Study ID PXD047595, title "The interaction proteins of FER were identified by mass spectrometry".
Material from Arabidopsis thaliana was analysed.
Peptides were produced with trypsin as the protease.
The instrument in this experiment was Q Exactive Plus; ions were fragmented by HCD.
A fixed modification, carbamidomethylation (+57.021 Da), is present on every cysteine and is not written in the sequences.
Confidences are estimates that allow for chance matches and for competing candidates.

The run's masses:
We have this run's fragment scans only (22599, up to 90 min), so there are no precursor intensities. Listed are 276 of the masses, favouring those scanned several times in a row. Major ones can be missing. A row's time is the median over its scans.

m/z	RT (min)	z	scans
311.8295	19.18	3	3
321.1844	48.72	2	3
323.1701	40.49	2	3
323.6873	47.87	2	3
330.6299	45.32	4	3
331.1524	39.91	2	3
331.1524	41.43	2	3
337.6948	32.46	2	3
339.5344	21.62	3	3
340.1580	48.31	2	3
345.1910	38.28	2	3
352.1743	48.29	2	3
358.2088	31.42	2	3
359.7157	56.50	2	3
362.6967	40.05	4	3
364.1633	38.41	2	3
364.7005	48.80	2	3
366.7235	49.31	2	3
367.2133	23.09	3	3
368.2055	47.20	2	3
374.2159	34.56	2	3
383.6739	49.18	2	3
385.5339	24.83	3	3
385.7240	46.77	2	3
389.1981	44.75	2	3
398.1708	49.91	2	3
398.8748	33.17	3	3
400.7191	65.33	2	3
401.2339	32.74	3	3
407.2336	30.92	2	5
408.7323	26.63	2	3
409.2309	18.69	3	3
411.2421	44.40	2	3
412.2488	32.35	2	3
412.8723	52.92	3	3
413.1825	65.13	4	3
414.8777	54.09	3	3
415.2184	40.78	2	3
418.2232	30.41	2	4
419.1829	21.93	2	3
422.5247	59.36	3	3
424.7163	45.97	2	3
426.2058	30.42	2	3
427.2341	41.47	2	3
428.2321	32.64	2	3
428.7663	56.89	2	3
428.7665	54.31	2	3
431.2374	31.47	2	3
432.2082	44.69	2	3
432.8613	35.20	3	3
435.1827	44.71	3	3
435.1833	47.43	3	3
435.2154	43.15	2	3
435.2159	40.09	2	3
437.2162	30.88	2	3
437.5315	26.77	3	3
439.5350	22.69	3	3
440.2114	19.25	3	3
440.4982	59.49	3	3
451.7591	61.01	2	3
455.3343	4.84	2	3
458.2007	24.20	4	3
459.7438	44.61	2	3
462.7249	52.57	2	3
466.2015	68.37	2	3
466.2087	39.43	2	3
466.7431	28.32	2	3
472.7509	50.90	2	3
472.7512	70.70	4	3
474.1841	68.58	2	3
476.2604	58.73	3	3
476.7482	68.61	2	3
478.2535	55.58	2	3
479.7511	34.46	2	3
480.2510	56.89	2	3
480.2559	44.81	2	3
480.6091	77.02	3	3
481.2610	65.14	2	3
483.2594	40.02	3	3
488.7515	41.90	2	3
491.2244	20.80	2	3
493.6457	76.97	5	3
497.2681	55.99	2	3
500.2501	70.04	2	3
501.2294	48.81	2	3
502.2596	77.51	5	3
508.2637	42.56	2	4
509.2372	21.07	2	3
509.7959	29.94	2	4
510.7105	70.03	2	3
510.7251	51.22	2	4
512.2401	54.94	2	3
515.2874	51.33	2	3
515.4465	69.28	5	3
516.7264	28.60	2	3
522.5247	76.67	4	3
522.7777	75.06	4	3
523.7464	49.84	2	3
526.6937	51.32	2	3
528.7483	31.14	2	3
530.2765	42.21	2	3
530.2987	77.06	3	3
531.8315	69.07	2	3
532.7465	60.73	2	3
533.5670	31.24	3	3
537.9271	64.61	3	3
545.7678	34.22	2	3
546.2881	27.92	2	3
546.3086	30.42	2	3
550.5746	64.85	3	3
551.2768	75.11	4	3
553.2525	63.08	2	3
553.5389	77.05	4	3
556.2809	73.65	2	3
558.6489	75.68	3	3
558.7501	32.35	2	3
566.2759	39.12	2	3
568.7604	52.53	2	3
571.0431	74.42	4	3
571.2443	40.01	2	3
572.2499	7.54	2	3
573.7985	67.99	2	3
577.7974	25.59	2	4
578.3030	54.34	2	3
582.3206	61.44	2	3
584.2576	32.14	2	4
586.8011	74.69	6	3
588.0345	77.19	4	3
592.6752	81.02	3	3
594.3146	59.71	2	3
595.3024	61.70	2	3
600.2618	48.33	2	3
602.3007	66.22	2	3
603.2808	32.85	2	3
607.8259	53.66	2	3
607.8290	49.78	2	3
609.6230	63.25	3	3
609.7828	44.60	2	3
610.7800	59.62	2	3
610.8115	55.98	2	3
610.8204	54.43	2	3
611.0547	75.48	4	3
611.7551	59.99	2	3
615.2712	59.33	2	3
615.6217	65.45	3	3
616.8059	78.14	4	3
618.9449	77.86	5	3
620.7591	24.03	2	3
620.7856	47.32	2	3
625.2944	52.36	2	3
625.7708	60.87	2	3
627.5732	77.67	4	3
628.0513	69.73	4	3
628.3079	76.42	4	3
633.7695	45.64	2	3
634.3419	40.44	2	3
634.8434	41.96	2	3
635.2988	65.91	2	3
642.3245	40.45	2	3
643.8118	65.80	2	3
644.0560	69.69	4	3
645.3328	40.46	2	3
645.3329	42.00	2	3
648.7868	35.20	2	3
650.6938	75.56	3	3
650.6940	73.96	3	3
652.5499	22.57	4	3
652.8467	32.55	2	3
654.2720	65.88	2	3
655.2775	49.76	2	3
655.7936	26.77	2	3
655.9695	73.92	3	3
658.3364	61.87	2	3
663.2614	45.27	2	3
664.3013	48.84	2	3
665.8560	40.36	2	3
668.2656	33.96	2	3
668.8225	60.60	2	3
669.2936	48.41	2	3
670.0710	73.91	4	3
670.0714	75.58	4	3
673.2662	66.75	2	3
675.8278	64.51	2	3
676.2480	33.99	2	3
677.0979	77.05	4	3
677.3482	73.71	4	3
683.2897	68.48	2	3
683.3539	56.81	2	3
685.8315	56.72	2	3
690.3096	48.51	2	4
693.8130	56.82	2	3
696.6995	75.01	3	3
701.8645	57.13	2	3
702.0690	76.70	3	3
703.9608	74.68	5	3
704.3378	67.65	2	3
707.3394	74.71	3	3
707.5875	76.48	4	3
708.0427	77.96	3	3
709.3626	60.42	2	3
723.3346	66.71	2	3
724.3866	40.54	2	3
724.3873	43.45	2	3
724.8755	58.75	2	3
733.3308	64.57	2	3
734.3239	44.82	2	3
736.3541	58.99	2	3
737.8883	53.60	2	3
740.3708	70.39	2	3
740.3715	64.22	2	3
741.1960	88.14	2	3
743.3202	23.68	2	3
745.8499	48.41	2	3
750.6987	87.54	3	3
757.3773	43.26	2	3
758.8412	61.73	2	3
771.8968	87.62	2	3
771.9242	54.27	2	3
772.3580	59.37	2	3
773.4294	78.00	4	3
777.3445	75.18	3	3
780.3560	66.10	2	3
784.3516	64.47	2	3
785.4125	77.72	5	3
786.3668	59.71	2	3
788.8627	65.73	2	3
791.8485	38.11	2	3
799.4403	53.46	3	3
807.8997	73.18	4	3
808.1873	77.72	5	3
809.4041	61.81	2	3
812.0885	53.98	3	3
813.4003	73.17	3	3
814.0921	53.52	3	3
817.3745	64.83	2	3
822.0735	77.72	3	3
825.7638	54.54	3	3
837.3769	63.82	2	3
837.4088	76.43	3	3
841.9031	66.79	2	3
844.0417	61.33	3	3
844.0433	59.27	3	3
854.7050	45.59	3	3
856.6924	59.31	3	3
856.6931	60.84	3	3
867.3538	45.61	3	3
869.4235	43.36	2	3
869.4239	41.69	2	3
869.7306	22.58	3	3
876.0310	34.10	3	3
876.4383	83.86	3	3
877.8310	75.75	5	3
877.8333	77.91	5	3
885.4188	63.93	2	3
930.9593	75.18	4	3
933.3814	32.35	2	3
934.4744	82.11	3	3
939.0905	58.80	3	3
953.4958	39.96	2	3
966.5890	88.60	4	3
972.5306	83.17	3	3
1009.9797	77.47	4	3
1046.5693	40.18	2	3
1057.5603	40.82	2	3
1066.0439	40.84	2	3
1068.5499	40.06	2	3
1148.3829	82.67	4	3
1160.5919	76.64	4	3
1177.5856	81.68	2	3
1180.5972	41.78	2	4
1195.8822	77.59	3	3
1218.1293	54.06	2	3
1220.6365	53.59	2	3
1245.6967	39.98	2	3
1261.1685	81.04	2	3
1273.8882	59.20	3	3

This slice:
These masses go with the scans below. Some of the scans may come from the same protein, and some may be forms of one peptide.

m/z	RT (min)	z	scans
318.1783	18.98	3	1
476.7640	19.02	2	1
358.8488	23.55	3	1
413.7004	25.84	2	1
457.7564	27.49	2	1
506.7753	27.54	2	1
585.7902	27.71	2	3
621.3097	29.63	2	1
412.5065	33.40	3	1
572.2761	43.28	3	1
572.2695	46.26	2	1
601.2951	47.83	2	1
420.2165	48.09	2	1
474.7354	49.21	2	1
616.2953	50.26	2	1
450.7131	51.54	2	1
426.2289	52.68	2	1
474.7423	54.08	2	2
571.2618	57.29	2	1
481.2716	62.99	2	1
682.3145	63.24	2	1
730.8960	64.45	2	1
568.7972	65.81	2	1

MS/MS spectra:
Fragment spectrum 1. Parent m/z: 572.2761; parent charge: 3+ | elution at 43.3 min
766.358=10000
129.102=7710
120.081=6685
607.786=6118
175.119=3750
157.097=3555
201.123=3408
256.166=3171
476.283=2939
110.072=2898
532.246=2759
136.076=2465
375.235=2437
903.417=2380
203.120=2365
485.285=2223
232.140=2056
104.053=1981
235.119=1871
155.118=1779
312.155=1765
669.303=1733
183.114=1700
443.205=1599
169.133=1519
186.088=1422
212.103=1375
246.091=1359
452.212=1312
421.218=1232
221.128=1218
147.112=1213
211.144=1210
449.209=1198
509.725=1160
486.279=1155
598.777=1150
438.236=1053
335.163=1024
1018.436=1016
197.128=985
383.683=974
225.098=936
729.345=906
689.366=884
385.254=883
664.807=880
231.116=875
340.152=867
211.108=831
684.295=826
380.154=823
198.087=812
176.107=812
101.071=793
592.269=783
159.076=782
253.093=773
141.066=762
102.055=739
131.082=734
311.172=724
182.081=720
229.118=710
First choice: GVVMNPVDHPHGGGEGR (confidence 0.99)
Source protein: Large ribosomal subunit protein uL2cz/uL2cy (rpl2-A, P56791)
Assignments: 175.119 y1 | 232.140 y2 | 532.246 y6 | 669.303 y7 | 766.358 y8 | 383.683 y8^2+ | 903.417 y9 | 452.212 y9^2+ | 1018.436 y10 | 509.725 y10^2+ | 607.786 y12^2+ | 664.807 y13^2+ | 157.097 b2 | 256.166 b3 | 443.205 y9-18^2+ | 598.777 y12-18^2+ | 129.102 a2 | 169.133 internal PV-28 | 197.128 internal PV | 203.120 internal VM-28 | 212.103 internal NP | 225.098 internal DH-28 | 231.116 internal VM | 235.119 internal HP | 246.091 internal MN | 253.093 internal DH | 311.172 internal NPV | 312.155 internal PVD | 102.055 imm(E) | 104.053 imm(M) | 110.072 imm(H)

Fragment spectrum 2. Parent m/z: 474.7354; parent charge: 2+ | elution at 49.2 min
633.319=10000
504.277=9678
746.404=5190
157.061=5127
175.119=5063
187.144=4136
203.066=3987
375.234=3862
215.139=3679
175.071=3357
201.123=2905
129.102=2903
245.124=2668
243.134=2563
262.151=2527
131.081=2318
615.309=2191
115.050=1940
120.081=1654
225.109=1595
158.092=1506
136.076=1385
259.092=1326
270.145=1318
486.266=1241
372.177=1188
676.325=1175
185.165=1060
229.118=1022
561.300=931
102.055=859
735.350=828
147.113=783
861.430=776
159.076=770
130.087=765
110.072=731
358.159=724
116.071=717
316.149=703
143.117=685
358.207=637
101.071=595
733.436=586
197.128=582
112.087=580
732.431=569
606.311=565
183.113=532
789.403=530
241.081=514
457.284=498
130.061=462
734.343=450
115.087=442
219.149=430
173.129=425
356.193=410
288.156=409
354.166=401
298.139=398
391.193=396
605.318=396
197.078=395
First choice: SDLEEISR (confidence 0.99)
Source protein: Photosystem I P700 chlorophyll a apoprotein A1 (psaA, P56766)
Assignments: 175.119 y1 | 262.151 y2 | 375.234 y3 | 504.277 y4 | 633.319 y5 | 746.404 y6 | 861.430 y7 | 203.066 b2 | 316.149 b3 | 158.092 y1-17 | 245.124 y2-17 | 358.207 y3-17 | 486.266 y4-18 | 615.309 y5-18 | 298.139 b3-18 | 175.071 a2 | 288.156 a3 | 173.129 internal IS-28 | 183.113 internal IS-18 | 201.123 internal IS | 215.139 internal LE-28 | 229.118 internal DL | 241.081 internal EE-18 | 243.134 internal LE | 259.092 internal EE | 354.166 internal LEE-18 | 358.159 internal DLE | 372.177 internal LEE | 102.055 imm(E) | 112.087 imm(R-17)

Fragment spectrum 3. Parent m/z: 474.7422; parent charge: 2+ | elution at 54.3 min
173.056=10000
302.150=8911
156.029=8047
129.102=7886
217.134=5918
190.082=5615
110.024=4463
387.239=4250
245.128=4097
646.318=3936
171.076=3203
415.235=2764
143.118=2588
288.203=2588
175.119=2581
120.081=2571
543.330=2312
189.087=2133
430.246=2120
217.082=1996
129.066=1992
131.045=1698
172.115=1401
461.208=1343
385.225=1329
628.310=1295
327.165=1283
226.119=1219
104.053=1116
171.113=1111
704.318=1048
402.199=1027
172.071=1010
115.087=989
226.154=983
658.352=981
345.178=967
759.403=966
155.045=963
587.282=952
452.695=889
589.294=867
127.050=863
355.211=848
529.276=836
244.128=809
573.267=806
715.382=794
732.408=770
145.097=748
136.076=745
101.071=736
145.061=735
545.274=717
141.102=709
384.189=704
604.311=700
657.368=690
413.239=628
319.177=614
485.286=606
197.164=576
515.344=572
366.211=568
First choice: TDKPFGING (confidence 0.99)
Source protein: Photosystem II 10 kDa polypeptide, chloroplastic (PSBR, P27202)
Assignments: 190.082 y2 | 604.311 y6 | 732.408 y7 | 217.082 b2 | 345.178 b3 | 589.294 b5 | 646.318 b6 | 759.403 b7 | 172.071 y2-18 | 173.056 y2-17 | 587.282 y6-17 | 715.382 y7-17 | 327.165 b3-18 | 628.310 b6-18 | 189.087 a2 | 302.150 internal PFG | 415.235 internal PFGI | 430.246 internal KPFG | 529.276 internal PFGIN | 120.081 imm(F)

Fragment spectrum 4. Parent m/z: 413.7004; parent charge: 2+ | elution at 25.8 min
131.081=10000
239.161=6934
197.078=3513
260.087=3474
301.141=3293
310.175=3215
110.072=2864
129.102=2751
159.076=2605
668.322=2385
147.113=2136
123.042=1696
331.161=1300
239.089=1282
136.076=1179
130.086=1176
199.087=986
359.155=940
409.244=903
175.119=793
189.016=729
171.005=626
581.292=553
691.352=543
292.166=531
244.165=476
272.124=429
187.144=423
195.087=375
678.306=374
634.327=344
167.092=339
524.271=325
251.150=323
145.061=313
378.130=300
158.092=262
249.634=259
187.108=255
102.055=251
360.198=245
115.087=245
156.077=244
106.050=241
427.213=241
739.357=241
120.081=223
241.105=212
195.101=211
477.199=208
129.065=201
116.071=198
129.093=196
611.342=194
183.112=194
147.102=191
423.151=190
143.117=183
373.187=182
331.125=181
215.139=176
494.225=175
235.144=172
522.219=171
First choice: SASGDVYK (confidence 0.99)
Source protein: Photosystem II 10 kDa polypeptide, chloroplastic (PSBR, P27202)
Assignments: 147.113 y1 | 310.175 y2 | 409.244 y3 | 524.271 y4 | 581.292 y5 | 668.322 y6 | 739.357 y7 | 159.076 b2 | 129.102 y1-18 | 130.086 y1-17 | 292.166 y2-18 | 131.081 a2 | 260.087 internal SGD | 272.124 internal GDV | 331.125 internal ASGD | 359.155 internal SGDV | 136.076 imm(Y)

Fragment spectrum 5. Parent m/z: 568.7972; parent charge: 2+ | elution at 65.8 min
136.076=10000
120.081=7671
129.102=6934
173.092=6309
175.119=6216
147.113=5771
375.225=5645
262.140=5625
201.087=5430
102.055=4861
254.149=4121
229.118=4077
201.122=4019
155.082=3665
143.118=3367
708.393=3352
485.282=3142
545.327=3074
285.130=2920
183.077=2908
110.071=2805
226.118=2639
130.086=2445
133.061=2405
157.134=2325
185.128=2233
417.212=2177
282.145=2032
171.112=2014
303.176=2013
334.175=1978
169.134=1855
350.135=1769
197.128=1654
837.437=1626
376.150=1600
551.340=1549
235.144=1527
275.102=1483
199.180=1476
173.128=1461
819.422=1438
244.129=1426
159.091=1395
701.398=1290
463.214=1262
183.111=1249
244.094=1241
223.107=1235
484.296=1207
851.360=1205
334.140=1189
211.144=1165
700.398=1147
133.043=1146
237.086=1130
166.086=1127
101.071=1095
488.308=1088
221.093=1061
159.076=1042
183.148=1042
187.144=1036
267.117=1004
First choice: EAVEYGIIDK (confidence 0.99)
Source protein: ATP-dependent Clp protease proteolytic subunit-related protein 4, chloroplastic (CLPR4, Q8LB10)
Assignments: 147.113 y1 | 262.140 y2 | 375.225 y3 | 488.308 y4 | 545.327 y5 | 708.393 y6 | 837.437 y7 | 201.087 b2 | 129.102 y1-18 | 130.086 y1-17 | 244.129 y2-18 | 819.422 y7-18 | 183.077 b2-18 | 282.145 b3-18 | 102.055 a1 | 173.092 a2 | 334.175 internal YGI | 350.135 internal EYG | 136.076 imm(Y)

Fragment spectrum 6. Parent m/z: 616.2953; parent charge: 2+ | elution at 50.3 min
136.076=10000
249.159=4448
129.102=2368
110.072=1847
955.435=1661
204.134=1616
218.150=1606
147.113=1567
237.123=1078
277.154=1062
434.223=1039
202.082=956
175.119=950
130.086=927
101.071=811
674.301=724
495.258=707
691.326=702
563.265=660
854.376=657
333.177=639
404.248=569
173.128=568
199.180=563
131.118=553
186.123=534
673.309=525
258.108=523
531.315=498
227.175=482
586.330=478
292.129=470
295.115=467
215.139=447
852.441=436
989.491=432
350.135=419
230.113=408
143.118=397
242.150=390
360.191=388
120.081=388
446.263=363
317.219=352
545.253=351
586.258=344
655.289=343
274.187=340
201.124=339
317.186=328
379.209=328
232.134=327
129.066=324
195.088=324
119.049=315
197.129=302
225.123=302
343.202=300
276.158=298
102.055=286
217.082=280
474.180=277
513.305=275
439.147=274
First choice: YLTYQETDAK (confidence 0.99)
Source protein: MATH domain-containing protein (AXX17_At3g30800, A0A178VE46)
Assignments: 147.113 y1 | 218.150 y2 | 333.177 y3 | 434.223 y4 | 563.265 y5 | 691.326 y6 | 955.435 y8 | 277.154 b2 | 129.102 y1-18 | 130.086 y1-17 | 201.124 y2-17 | 545.253 y5-18 | 673.309 y6-18 | 674.301 y6-17 | 360.191 b3-18 | 249.159 a2 | 197.129 internal LT-18 | 215.139 internal LT | 217.082 internal TD | 230.113 internal QE-28 | 258.108 internal QE | 292.129 internal YQ | 474.180 internal QETD | 101.071 imm(Q) | 102.055 imm(E) | 136.076 imm(Y)

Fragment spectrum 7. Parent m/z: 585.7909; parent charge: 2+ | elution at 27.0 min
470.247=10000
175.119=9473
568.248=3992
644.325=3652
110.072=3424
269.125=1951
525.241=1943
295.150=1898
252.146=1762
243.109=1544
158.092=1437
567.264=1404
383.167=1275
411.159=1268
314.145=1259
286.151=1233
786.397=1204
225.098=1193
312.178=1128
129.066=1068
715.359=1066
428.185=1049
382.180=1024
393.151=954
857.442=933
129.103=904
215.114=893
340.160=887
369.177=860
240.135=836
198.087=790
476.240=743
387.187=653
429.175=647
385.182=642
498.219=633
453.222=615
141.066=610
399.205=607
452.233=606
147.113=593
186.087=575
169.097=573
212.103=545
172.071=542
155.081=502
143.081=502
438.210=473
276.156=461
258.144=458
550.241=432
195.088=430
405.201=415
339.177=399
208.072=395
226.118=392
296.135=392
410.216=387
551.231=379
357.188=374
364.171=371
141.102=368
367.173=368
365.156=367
First choice: GGGAAAAAPAAEEK (confidence 0.99)
Source protein: Pyruvate dehydrogenase E1 component subunit alpha (AT9943_LOCUS7, A0A7G2DRX4)
Assignments: 147.113 y1 | 276.156 y2 | 405.201 y3 | 476.240 y4 | 644.325 y6 | 715.359 y7 | 786.397 y8 | 857.442 y9 | 172.071 b3 | 243.109 b4 | 314.145 b5 | 385.182 b6 | 129.103 y1-18 | 258.144 y2-18 | 387.187 y3-18 | 225.098 b4-18 | 296.135 b5-18 | 367.173 b6-18 | 438.210 b7-18 | 215.114 a4 | 286.151 a5 | 357.188 a6 | 186.087 internal GGA | 240.135 internal AAP | 369.177 internal PAAE | 498.219 internal PAAEE

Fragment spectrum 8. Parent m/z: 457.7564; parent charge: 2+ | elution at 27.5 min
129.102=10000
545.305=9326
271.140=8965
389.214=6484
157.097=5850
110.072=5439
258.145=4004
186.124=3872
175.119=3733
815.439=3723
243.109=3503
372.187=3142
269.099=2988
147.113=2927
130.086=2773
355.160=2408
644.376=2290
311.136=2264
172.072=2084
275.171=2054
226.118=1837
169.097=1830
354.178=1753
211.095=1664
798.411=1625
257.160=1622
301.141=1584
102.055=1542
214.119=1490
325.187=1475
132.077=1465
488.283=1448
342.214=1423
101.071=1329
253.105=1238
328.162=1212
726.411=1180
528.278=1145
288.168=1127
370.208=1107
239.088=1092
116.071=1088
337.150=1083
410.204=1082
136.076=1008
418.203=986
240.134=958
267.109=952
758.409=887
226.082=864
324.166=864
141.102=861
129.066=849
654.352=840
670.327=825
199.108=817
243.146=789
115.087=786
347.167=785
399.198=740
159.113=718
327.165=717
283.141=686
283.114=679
First choice: VGNVGVNQK (confidence 0.99)
Source protein: Large ribosomal subunit protein uL2cz/uL2cy (rpl2-A, P56791)
Assignments: 147.113 y1 | 275.171 y2 | 389.214 y3 | 488.283 y4 | 545.305 y5 | 644.376 y6 | 758.409 y7 | 815.439 y8 | 157.097 b2 | 271.140 b3 | 370.208 b4 | 130.086 y1-17 | 257.160 y2-18 | 258.145 y2-17 | 372.187 y3-17 | 528.278 y5-17 | 798.411 y8-17 | 410.204 b5-17 | 129.102 a2 | 243.146 a3 | 342.214 a4 | 172.072 internal GN | 186.124 internal NV-28 | 214.119 internal NV | 243.109 internal NQ | 328.162 internal GNVG | 399.198 internal GVNQ | 101.071 imm(Q)

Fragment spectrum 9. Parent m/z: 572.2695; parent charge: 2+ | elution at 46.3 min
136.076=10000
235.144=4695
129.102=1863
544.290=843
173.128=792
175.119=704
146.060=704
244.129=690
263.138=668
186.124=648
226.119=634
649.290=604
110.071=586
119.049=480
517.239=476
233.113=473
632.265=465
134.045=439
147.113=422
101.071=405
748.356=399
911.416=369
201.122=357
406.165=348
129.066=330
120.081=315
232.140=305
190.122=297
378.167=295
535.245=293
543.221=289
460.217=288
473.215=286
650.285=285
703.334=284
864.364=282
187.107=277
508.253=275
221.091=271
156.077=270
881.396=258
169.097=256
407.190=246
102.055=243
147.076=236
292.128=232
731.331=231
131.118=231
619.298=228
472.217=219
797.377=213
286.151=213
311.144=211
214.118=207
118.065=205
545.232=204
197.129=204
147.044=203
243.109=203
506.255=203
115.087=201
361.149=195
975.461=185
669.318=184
First choice: YVDKYGANVD (confidence 0.80)
Source protein: Photosystem II 10 kDa polypeptide, chloroplastic (PSBR, P27202), if the peptide is right
Assignments: 134.045 y1 | 233.113 y2 | 881.396 y8 | 263.138 b2 | 378.167 b3 | 506.255 b4 | 669.318 b5 | 797.377 b7 | 911.416 b8 | 748.356 y7-18 | 864.364 y8-17 | 235.144 a2 | 101.071 internal GA-28 | 129.066 internal GA | 186.124 internal NV-28 | 214.118 internal NV | 221.091 internal YG | 243.109 internal GAN | 244.129 internal DK | 292.128 internal YGA | 407.190 internal DKY | 136.076 imm(Y)

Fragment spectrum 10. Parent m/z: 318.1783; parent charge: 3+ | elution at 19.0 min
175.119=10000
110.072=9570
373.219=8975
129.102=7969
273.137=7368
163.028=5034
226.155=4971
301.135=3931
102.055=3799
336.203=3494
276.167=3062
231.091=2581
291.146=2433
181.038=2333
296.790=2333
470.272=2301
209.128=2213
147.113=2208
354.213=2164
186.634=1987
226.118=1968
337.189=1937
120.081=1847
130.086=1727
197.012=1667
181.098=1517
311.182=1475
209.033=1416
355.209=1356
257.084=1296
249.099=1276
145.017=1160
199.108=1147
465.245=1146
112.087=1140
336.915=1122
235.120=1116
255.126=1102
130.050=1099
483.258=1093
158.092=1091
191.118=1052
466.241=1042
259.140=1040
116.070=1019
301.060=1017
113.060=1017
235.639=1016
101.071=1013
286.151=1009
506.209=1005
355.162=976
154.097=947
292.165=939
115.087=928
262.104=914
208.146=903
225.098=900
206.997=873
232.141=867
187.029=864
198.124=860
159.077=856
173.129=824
First choice: KPQEPPTR (confidence 0.99)
Source protein: Translation initiation factor IF3-2, chloroplastic (IF3-2, O82234)
Assignments: 175.119 y1 | 276.167 y2 | 373.219 y3 | 470.272 y4 | 235.639 y4^2+ | 226.155 b2 | 354.213 b3 | 483.258 b4 | 158.092 y1-17 | 259.140 y2-17 | 355.209 y3-18 | 208.146 b2-18 | 209.128 b2-17 | 336.203 b3-18 | 337.189 b3-17 | 465.245 b4-18 | 355.162 internal PQE | 101.071 imm(Q) | 102.055 imm(E) | 112.087 imm(R-17)

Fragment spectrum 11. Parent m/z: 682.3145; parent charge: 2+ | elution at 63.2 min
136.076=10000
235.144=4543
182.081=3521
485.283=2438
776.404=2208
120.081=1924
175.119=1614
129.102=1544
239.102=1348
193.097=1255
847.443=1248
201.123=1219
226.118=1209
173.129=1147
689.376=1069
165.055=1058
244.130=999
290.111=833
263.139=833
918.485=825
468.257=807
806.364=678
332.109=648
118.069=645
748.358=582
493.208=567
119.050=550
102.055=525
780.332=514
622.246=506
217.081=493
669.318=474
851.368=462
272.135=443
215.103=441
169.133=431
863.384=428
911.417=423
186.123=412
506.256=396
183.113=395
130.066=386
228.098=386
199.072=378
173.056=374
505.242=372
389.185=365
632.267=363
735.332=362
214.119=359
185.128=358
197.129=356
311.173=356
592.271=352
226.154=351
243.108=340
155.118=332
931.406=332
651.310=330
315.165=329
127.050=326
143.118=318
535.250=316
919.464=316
First choice: YVDKYGANVDGY (confidence 0.99)
Source protein: Photosystem II 10 kDa polypeptide, chloroplastic (PSBR, P27202)
Assignments: 182.081 y1 | 239.102 y2 | 263.139 b2 | 506.256 b4 | 669.318 b5 | 911.417 b8 | 592.271 y11-17^2+ | 651.310 b5-18 | 235.144 a2 | 243.108 internal GAN | 136.076 imm(Y)

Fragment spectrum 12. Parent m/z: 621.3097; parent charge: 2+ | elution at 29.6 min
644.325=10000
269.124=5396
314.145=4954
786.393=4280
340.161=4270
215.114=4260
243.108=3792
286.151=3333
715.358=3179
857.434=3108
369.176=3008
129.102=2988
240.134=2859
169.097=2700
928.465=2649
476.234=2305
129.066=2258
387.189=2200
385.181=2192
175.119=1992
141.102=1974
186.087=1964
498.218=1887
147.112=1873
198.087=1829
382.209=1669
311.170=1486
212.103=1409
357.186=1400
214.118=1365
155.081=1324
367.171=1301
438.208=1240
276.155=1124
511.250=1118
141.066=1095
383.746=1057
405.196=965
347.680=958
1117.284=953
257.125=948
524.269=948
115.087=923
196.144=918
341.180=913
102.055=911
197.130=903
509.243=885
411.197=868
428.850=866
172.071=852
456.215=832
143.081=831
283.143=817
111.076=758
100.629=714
Relative to scan 7, the neutral mass is about 71.04 Da heavier. The peaks in common include that scan's y1, y2, y3, y4, y6, y7, y8 and y9. Moved by the same mass: that scan's b3 to 243.108 (b4 here), b4 to 314.145 (b5 here), b5 to 385.181 (b6 here), b6 to 456.215 (b7 here).
First choice: AGGGAAAAAPAAEEK (confidence 0.99)
Source protein: Pyruvate dehydrogenase E1 component subunit alpha (AT9943_LOCUS7, A0A7G2DRX4)
Assignments: 147.112 y1 | 276.155 y2 | 405.196 y3 | 476.234 y4 | 644.325 y6 | 715.358 y7 | 786.393 y8 | 857.434 y9 | 928.465 y10 | 129.066 b2 | 186.087 b3 | 243.108 b4 | 314.145 b5 | 385.181 b6 | 456.215 b7 | 129.102 y1-18 | 387.189 y3-18 | 367.171 b6-18 | 438.208 b7-18 | 509.243 b8-18 | 215.114 a4 | 286.151 a5 | 357.186 a6 | 115.087 internal AA-28 | 141.102 internal AP-28 | 143.081 internal AA | 169.097 internal AP | 172.071 internal GGG | 214.118 internal AAA | 240.134 internal AAP | 257.125 internal GGAA | 311.170 internal AAAP | 369.176 internal PAAE | 498.218 internal PAAEE | 102.055 imm(E)

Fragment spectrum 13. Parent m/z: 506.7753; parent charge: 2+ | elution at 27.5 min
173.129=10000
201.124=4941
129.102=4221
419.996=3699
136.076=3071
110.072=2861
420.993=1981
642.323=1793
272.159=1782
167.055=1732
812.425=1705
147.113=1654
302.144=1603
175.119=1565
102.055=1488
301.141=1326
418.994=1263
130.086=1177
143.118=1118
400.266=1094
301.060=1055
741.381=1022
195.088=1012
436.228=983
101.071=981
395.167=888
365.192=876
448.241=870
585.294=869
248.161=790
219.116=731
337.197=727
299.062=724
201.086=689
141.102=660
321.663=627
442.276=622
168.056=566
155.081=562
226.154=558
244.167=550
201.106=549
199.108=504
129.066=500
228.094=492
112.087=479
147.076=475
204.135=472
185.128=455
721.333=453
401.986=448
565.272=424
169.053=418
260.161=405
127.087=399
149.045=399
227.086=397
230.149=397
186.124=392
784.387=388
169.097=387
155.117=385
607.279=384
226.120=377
First choice: SLAVGHAETK (confidence 0.99)
Source protein: Acetolactate synthase small subunit 1, chloroplastic (AHASS1, Q93YZ7)
Assignments: 147.113 y1 | 248.161 y2 | 448.241 y4 | 585.294 y5 | 642.323 y6 | 321.663 y6^2+ | 741.381 y7 | 812.425 y8 | 201.124 b2 | 272.159 b3 | 129.102 y1-18 | 130.086 y1-17 | 230.149 y2-18 | 173.129 a2 | 244.167 a3 | 185.128 internal LA | 195.088 internal GH | 201.086 internal AE | 365.192 internal AVGH | 395.167 internal GHAE | 102.055 imm(E) | 110.072 imm(H)

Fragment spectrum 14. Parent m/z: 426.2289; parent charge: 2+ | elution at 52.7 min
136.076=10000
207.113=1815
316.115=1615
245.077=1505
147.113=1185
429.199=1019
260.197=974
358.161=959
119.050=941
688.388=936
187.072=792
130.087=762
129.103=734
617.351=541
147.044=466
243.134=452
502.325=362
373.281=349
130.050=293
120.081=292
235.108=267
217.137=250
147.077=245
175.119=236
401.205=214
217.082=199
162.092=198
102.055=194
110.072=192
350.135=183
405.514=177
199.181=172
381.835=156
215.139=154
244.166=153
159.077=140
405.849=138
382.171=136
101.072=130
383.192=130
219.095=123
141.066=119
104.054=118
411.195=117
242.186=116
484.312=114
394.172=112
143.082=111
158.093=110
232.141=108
First choice: YADELIK (confidence 0.98)
Source protein: Fructose-bisphosphate aldolase 5, cytosolic (FBA5, O65581) (or a close relative)
Assignments: 147.113 y1 | 260.197 y2 | 373.281 y3 | 502.325 y4 | 617.351 y5 | 688.388 y6 | 235.108 b2 | 350.135 b3 | 129.103 y1-18 | 130.087 y1-17 | 242.186 y2-18 | 484.312 y4-18 | 207.113 a2 | 159.077 internal AD-28 | 187.072 internal AD | 215.139 internal EL-28 | 217.082 internal DE-28 | 243.134 internal EL | 245.077 internal DE | 316.115 internal ADE | 358.161 internal DEL | 429.199 internal ADEL | 102.055 imm(E) | 136.076 imm(Y)

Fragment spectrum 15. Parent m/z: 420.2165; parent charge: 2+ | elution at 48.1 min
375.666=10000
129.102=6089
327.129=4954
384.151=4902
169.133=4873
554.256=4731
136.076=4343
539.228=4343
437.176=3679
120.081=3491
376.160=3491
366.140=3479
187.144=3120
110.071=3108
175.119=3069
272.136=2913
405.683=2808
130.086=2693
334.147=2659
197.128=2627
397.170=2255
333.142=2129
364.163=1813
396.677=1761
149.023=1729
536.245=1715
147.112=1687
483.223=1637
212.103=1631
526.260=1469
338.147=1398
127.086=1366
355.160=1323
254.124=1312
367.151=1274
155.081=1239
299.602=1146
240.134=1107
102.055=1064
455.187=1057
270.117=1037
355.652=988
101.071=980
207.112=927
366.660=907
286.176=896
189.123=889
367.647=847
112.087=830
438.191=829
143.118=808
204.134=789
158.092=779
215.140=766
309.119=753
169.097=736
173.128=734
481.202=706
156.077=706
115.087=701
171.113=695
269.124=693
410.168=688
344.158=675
First choice: GPGGDVAPVA (confidence 0.99)
Source protein: Large ribosomal subunit protein eL19x (RPL19A, Q9SRX2)
Assignments: 189.123 y2 | 286.176 y3 | 155.081 b2 | 212.103 b3 | 269.124 b4 | 384.151 b5 | 483.223 b6 | 554.256 b7 | 171.113 y2-18 | 366.140 b5-18 | 536.245 b7-18 | 127.086 a2 | 526.260 a7

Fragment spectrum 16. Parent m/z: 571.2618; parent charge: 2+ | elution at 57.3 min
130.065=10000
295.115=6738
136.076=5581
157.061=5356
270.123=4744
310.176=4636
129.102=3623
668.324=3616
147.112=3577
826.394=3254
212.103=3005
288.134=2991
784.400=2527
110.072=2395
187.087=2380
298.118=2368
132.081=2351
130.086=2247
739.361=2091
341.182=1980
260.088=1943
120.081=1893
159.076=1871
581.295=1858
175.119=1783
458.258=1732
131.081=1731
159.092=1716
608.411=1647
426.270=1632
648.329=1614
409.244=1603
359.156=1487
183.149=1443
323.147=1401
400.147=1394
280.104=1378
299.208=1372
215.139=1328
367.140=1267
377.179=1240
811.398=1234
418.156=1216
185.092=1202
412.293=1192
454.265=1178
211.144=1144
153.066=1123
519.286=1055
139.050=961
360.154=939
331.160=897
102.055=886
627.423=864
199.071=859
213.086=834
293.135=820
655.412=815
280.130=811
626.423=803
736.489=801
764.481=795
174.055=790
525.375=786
Compared with scan 4, this peptide measures about 315.12 Da heavier. Recurring here: scan 4's y1, y2, y3, y5, y6 and y7.
First choice: EWSASGDVYK (confidence 0.99)
Source protein: Photosystem II 10 kDa polypeptide, chloroplastic (PSBR, P27202)
Assignments: 147.112 y1 | 310.176 y2 | 409.244 y3 | 581.295 y5 | 668.324 y6 | 739.361 y7 | 826.394 y8 | 129.102 y1-18 | 130.086 y1-17 | 298.118 b2-18 | 102.055 a1 | 288.134 a2 | 260.088 internal SGD | 359.156 internal SGDV | 136.076 imm(Y) | 159.092 imm(W)

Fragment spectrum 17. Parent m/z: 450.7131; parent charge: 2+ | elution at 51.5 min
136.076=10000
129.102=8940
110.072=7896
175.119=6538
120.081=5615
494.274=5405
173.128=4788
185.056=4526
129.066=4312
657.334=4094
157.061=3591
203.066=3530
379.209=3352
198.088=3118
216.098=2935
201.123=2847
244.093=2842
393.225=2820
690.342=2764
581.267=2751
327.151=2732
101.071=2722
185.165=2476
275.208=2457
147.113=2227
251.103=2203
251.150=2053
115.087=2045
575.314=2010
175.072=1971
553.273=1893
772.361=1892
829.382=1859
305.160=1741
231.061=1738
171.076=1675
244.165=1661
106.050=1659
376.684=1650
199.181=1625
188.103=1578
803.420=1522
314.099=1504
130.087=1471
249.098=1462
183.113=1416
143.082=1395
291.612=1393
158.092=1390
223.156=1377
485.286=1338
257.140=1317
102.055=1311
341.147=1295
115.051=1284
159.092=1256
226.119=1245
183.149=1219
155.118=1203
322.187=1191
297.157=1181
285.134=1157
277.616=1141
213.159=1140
First choice: AGDYTAFR (confidence 0.99)
Source protein: DEAD-box ATP-dependent RNA helicase 3, chloroplastic (RH3, Q8L7S8)
Assignments: 175.119 y1 | 322.187 y2 | 393.225 y3 | 494.274 y4 | 657.334 y5 | 772.361 y6 | 829.382 y7 | 129.066 b2 | 244.093 b3 | 158.092 y1-17 | 305.160 y2-17 | 101.071 a2 | 216.098 a3 | 120.081 imm(F) | 136.076 imm(Y)

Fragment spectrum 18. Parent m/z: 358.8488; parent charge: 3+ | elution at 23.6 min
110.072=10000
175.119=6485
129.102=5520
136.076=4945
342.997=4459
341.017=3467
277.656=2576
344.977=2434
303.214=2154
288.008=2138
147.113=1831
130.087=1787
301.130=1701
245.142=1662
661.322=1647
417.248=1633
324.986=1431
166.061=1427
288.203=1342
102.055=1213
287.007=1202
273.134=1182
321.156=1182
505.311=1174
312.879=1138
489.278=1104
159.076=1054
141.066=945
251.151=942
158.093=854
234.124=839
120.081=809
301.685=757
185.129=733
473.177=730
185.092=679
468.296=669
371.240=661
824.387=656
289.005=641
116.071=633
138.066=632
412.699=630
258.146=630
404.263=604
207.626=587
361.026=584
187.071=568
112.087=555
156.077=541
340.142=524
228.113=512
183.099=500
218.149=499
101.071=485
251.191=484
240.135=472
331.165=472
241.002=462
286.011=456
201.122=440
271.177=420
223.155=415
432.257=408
First choice: IHYGDGEKR (confidence 0.99)
Source protein: Large ribosomal subunit protein uL2cz/uL2cy (rpl2-A, P56791)
Assignments: 175.119 y1 | 303.214 y2 | 432.257 y3 | 489.278 y4 | 245.142 y4^2+ | 661.322 y6 | 331.165 y6^2+ | 824.387 y7 | 412.699 y7^2+ | 321.156 y8^3+ | 251.151 b2 | 158.093 y1-17 | 207.626 y3-18^2+ | 223.155 a2 | 473.177 internal HYGD | 102.055 imm(E) | 110.072 imm(H) | 112.087 imm(R-17) | 136.076 imm(Y)

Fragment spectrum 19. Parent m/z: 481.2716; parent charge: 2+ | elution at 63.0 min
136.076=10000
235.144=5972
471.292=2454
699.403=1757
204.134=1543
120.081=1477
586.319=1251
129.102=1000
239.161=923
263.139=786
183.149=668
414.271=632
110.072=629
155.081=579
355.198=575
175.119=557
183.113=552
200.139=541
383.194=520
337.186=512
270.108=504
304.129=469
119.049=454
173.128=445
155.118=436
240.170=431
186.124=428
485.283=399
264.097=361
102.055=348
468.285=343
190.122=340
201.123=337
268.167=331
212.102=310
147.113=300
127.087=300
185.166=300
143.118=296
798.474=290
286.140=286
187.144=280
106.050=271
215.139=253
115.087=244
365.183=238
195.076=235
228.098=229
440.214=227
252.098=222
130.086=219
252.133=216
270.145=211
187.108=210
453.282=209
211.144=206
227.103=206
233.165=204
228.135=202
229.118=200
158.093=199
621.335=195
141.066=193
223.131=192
First choice: YVIDGPIGK (confidence 0.99)
Source protein: Aldose 1-epimerase (T23J7.130, Q9STT3)
Assignments: 147.113 y1 | 204.134 y2 | 414.271 y4 | 471.292 y5 | 586.319 y6 | 699.403 y7 | 798.474 y8 | 263.139 b2 | 129.102 y1-18 | 130.086 y1-17 | 186.124 y2-18 | 187.108 y2-17 | 235.144 a2 | 127.087 internal GP-28 | 155.081 internal GP | 183.149 internal PI-28 | 201.123 internal ID-28 | 211.144 internal PI | 229.118 internal ID | 268.167 internal GPI | 270.108 internal DGP | 286.140 internal IDG | 383.194 internal IDGP | 136.076 imm(Y)

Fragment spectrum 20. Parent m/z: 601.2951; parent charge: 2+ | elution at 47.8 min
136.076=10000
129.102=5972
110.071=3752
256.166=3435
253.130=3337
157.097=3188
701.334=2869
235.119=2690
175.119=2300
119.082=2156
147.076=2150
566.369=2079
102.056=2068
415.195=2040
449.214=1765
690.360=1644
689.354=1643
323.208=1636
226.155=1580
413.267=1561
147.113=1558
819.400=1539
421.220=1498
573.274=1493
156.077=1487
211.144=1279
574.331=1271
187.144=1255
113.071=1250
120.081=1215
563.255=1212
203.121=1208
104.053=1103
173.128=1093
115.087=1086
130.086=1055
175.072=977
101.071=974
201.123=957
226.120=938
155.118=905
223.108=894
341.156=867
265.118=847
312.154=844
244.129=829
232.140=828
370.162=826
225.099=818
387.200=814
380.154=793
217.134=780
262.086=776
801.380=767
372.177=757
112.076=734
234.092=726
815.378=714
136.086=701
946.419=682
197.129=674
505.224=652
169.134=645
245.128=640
Compared with scan 1, the neutral mass is about 513.23 Da lighter. Recurring here: scan 1's b2 and b3. Moved by the same mass: that scan's y7 to 156.077 (y1 here), y8 to 253.130 (y2 here).
First choice: GVVMNPVDHPH (confidence 0.99)
Source protein: Large ribosomal subunit protein uL2cz/uL2cy (rpl2-A, P56791)
Assignments: 156.077 y1 | 253.130 y2 | 701.334 y6 | 815.378 y7 | 946.419 y8 | 157.097 b2 | 256.166 b3 | 387.200 b4 | 235.119 y2-18 | 372.177 y3-18 | 129.102 a2 | 312.154 internal PVD | 449.214 internal PVDH | 104.053 imm(M) | 110.071 imm(H)

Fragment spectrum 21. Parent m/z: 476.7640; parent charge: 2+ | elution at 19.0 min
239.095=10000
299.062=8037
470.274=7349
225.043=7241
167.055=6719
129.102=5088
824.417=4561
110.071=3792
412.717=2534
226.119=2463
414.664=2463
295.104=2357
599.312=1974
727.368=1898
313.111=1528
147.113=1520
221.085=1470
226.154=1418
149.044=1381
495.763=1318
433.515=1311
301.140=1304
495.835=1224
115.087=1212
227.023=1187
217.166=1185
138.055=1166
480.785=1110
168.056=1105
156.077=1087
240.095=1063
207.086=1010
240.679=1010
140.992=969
First choice: KPQEPPTR (confidence 0.98)
Source protein: Translation initiation factor IF3-2, chloroplastic (IF3-2, O82234)
Assignments: 470.274 y4 | 599.312 y5 | 727.368 y6 | 824.417 y7 | 412.717 y7^2+ | 226.154 b2

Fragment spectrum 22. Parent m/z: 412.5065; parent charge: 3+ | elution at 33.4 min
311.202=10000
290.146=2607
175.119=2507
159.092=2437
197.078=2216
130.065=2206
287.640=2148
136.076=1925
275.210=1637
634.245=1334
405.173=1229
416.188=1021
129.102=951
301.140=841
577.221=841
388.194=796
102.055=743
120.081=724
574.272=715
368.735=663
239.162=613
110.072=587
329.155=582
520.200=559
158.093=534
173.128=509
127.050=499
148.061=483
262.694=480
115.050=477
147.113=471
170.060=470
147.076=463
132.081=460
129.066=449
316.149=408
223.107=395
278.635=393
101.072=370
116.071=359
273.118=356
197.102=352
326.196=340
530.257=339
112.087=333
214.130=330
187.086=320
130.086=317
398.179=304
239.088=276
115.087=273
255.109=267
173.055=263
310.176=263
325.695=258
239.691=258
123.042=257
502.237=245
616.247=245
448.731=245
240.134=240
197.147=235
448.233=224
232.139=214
First choice: GRDSWGGDDDR (confidence 0.99)
Source protein: DEAD-box ATP-dependent RNA helicase 3, chloroplastic (RH3, Q8L7S8)
Assignments: 175.119 y1 | 290.146 y2 | 405.173 y3 | 520.200 y4 | 577.221 y5 | 634.245 y6 | 214.130 b2 | 329.155 b3 | 416.188 b4 | 158.093 y1-17 | 273.118 y2-17 | 197.102 b2-17 | 398.179 b4-18 | 388.194 a4 | 112.087 imm(R-17) | 159.092 imm(W)

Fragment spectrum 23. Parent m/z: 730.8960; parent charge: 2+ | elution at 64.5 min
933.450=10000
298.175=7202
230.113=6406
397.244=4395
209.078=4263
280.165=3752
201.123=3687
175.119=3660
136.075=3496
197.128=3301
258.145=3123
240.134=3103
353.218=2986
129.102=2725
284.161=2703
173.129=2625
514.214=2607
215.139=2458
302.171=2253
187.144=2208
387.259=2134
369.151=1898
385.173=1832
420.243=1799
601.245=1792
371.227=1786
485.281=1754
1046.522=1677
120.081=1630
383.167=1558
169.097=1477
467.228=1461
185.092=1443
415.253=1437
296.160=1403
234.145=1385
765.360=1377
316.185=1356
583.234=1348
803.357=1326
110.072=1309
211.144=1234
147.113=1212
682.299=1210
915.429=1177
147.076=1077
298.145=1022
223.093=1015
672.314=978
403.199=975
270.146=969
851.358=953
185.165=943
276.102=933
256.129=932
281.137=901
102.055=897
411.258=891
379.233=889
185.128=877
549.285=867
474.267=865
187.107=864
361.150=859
First choice: ITTVIPATDESVSK (confidence 0.99)
Source protein: Acetolactate synthase small subunit 1, chloroplastic (AHASS1, Q93YZ7)
Assignments: 147.113 y1 | 234.145 y2 | 420.243 y4 | 549.285 y5 | 765.360 y7 | 933.450 y9 | 467.228 y9^2+ | 215.139 b2 | 316.185 b3 | 415.253 b4 | 129.102 y1-18 | 197.128 b2-18 | 298.175 b3-18 | 397.244 b4-18 | 187.144 a2 | 387.259 a4 | 270.146 internal PAT | 284.161 internal TTV-18 | 302.171 internal TTV | 385.173 internal PATD | 411.258 internal TVIP | 514.214 internal PATDE | 601.245 internal PATDES | 102.055 imm(E)

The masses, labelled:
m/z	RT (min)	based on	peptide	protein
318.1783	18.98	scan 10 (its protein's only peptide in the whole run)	KPQEPPTR	IF3-2 (rests on one peptide)
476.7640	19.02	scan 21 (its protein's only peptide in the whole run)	KPQEPPTR	IF3-2 (rests on one peptide)
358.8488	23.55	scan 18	IHYGDGEKR	rpl2-A
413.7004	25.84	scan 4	SASGDVYK	PSBR
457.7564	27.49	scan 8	VGNVGVNQK	rpl2-A
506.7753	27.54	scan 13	SLAVGHAETK	AHASS1
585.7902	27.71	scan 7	GGGAAAAAPAAEEK	Pyruvate dehydrogenase E1 component subunit alpha (A0A7G2DRX4)
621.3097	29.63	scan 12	AGGGAAAAAPAAEEK	Pyruvate dehydrogenase E1 component subunit alpha (A0A7G2DRX4)
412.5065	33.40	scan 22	GRDSWGGDDDR	RH3
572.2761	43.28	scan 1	GVVMNPVDHPHGGGEGR	rpl2-A
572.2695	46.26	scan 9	YVDKYGANVD (uncertain)	PSBR, if the peptide is right
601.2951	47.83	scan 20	GVVMNPVDHPH	rpl2-A
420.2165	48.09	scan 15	GPGGDVAPVA	RPL19A
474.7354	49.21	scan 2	SDLEEISR	psaA
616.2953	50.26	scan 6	YLTYQETDAK	MATH domain-containing protein (A0A178VE46)
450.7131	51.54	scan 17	AGDYTAFR	RH3
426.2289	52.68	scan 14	YADELIK	FBA5 (or a close relative)
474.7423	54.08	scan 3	TDKPFGING	PSBR
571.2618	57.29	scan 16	EWSASGDVYK	PSBR
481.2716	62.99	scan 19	YVIDGPIGK	T23J7.130
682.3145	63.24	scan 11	YVDKYGANVDGY	PSBR
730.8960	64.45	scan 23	ITTVIPATDESVSK	AHASS1
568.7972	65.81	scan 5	EAVEYGIIDK	CLPR4

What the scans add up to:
- Scans 1, 8, 18 and 20: 4 peptides of Large ribosomal subunit protein uL2cz/uL2cy (rpl2-A, P56791). These scans cover residues 92-100, 193-201 and 220-236 of its 274 residues.
- Scans 3, 4, 11 and 16: 4 peptides of Photosystem II 10 kDa polypeptide, chloroplastic (PSBR, P27202). These scans cover residues 49-57, 80-91 and 99-108 of its 140 residues. Scan 9 may belong here too.
- Scans 7 and 12: 2 peptides of Pyruvate dehydrogenase E1 component subunit alpha (AT9943_LOCUS7, A0A7G2DRX4). These scans cover residues 80-94 of its 835 residues.
- Scans 13 and 23: 2 peptides of Acetolactate synthase small subunit 1, chloroplastic (AHASS1, Q93YZ7). These scans cover residues 349-358 and 363-376 of its 491 residues.
- Scans 17 and 22: 2 peptides of DEAD-box ATP-dependent RNA helicase 3, chloroplastic (RH3, Q8L7S8). These scans cover residues 168-175 and 670-680 of its 748 residues.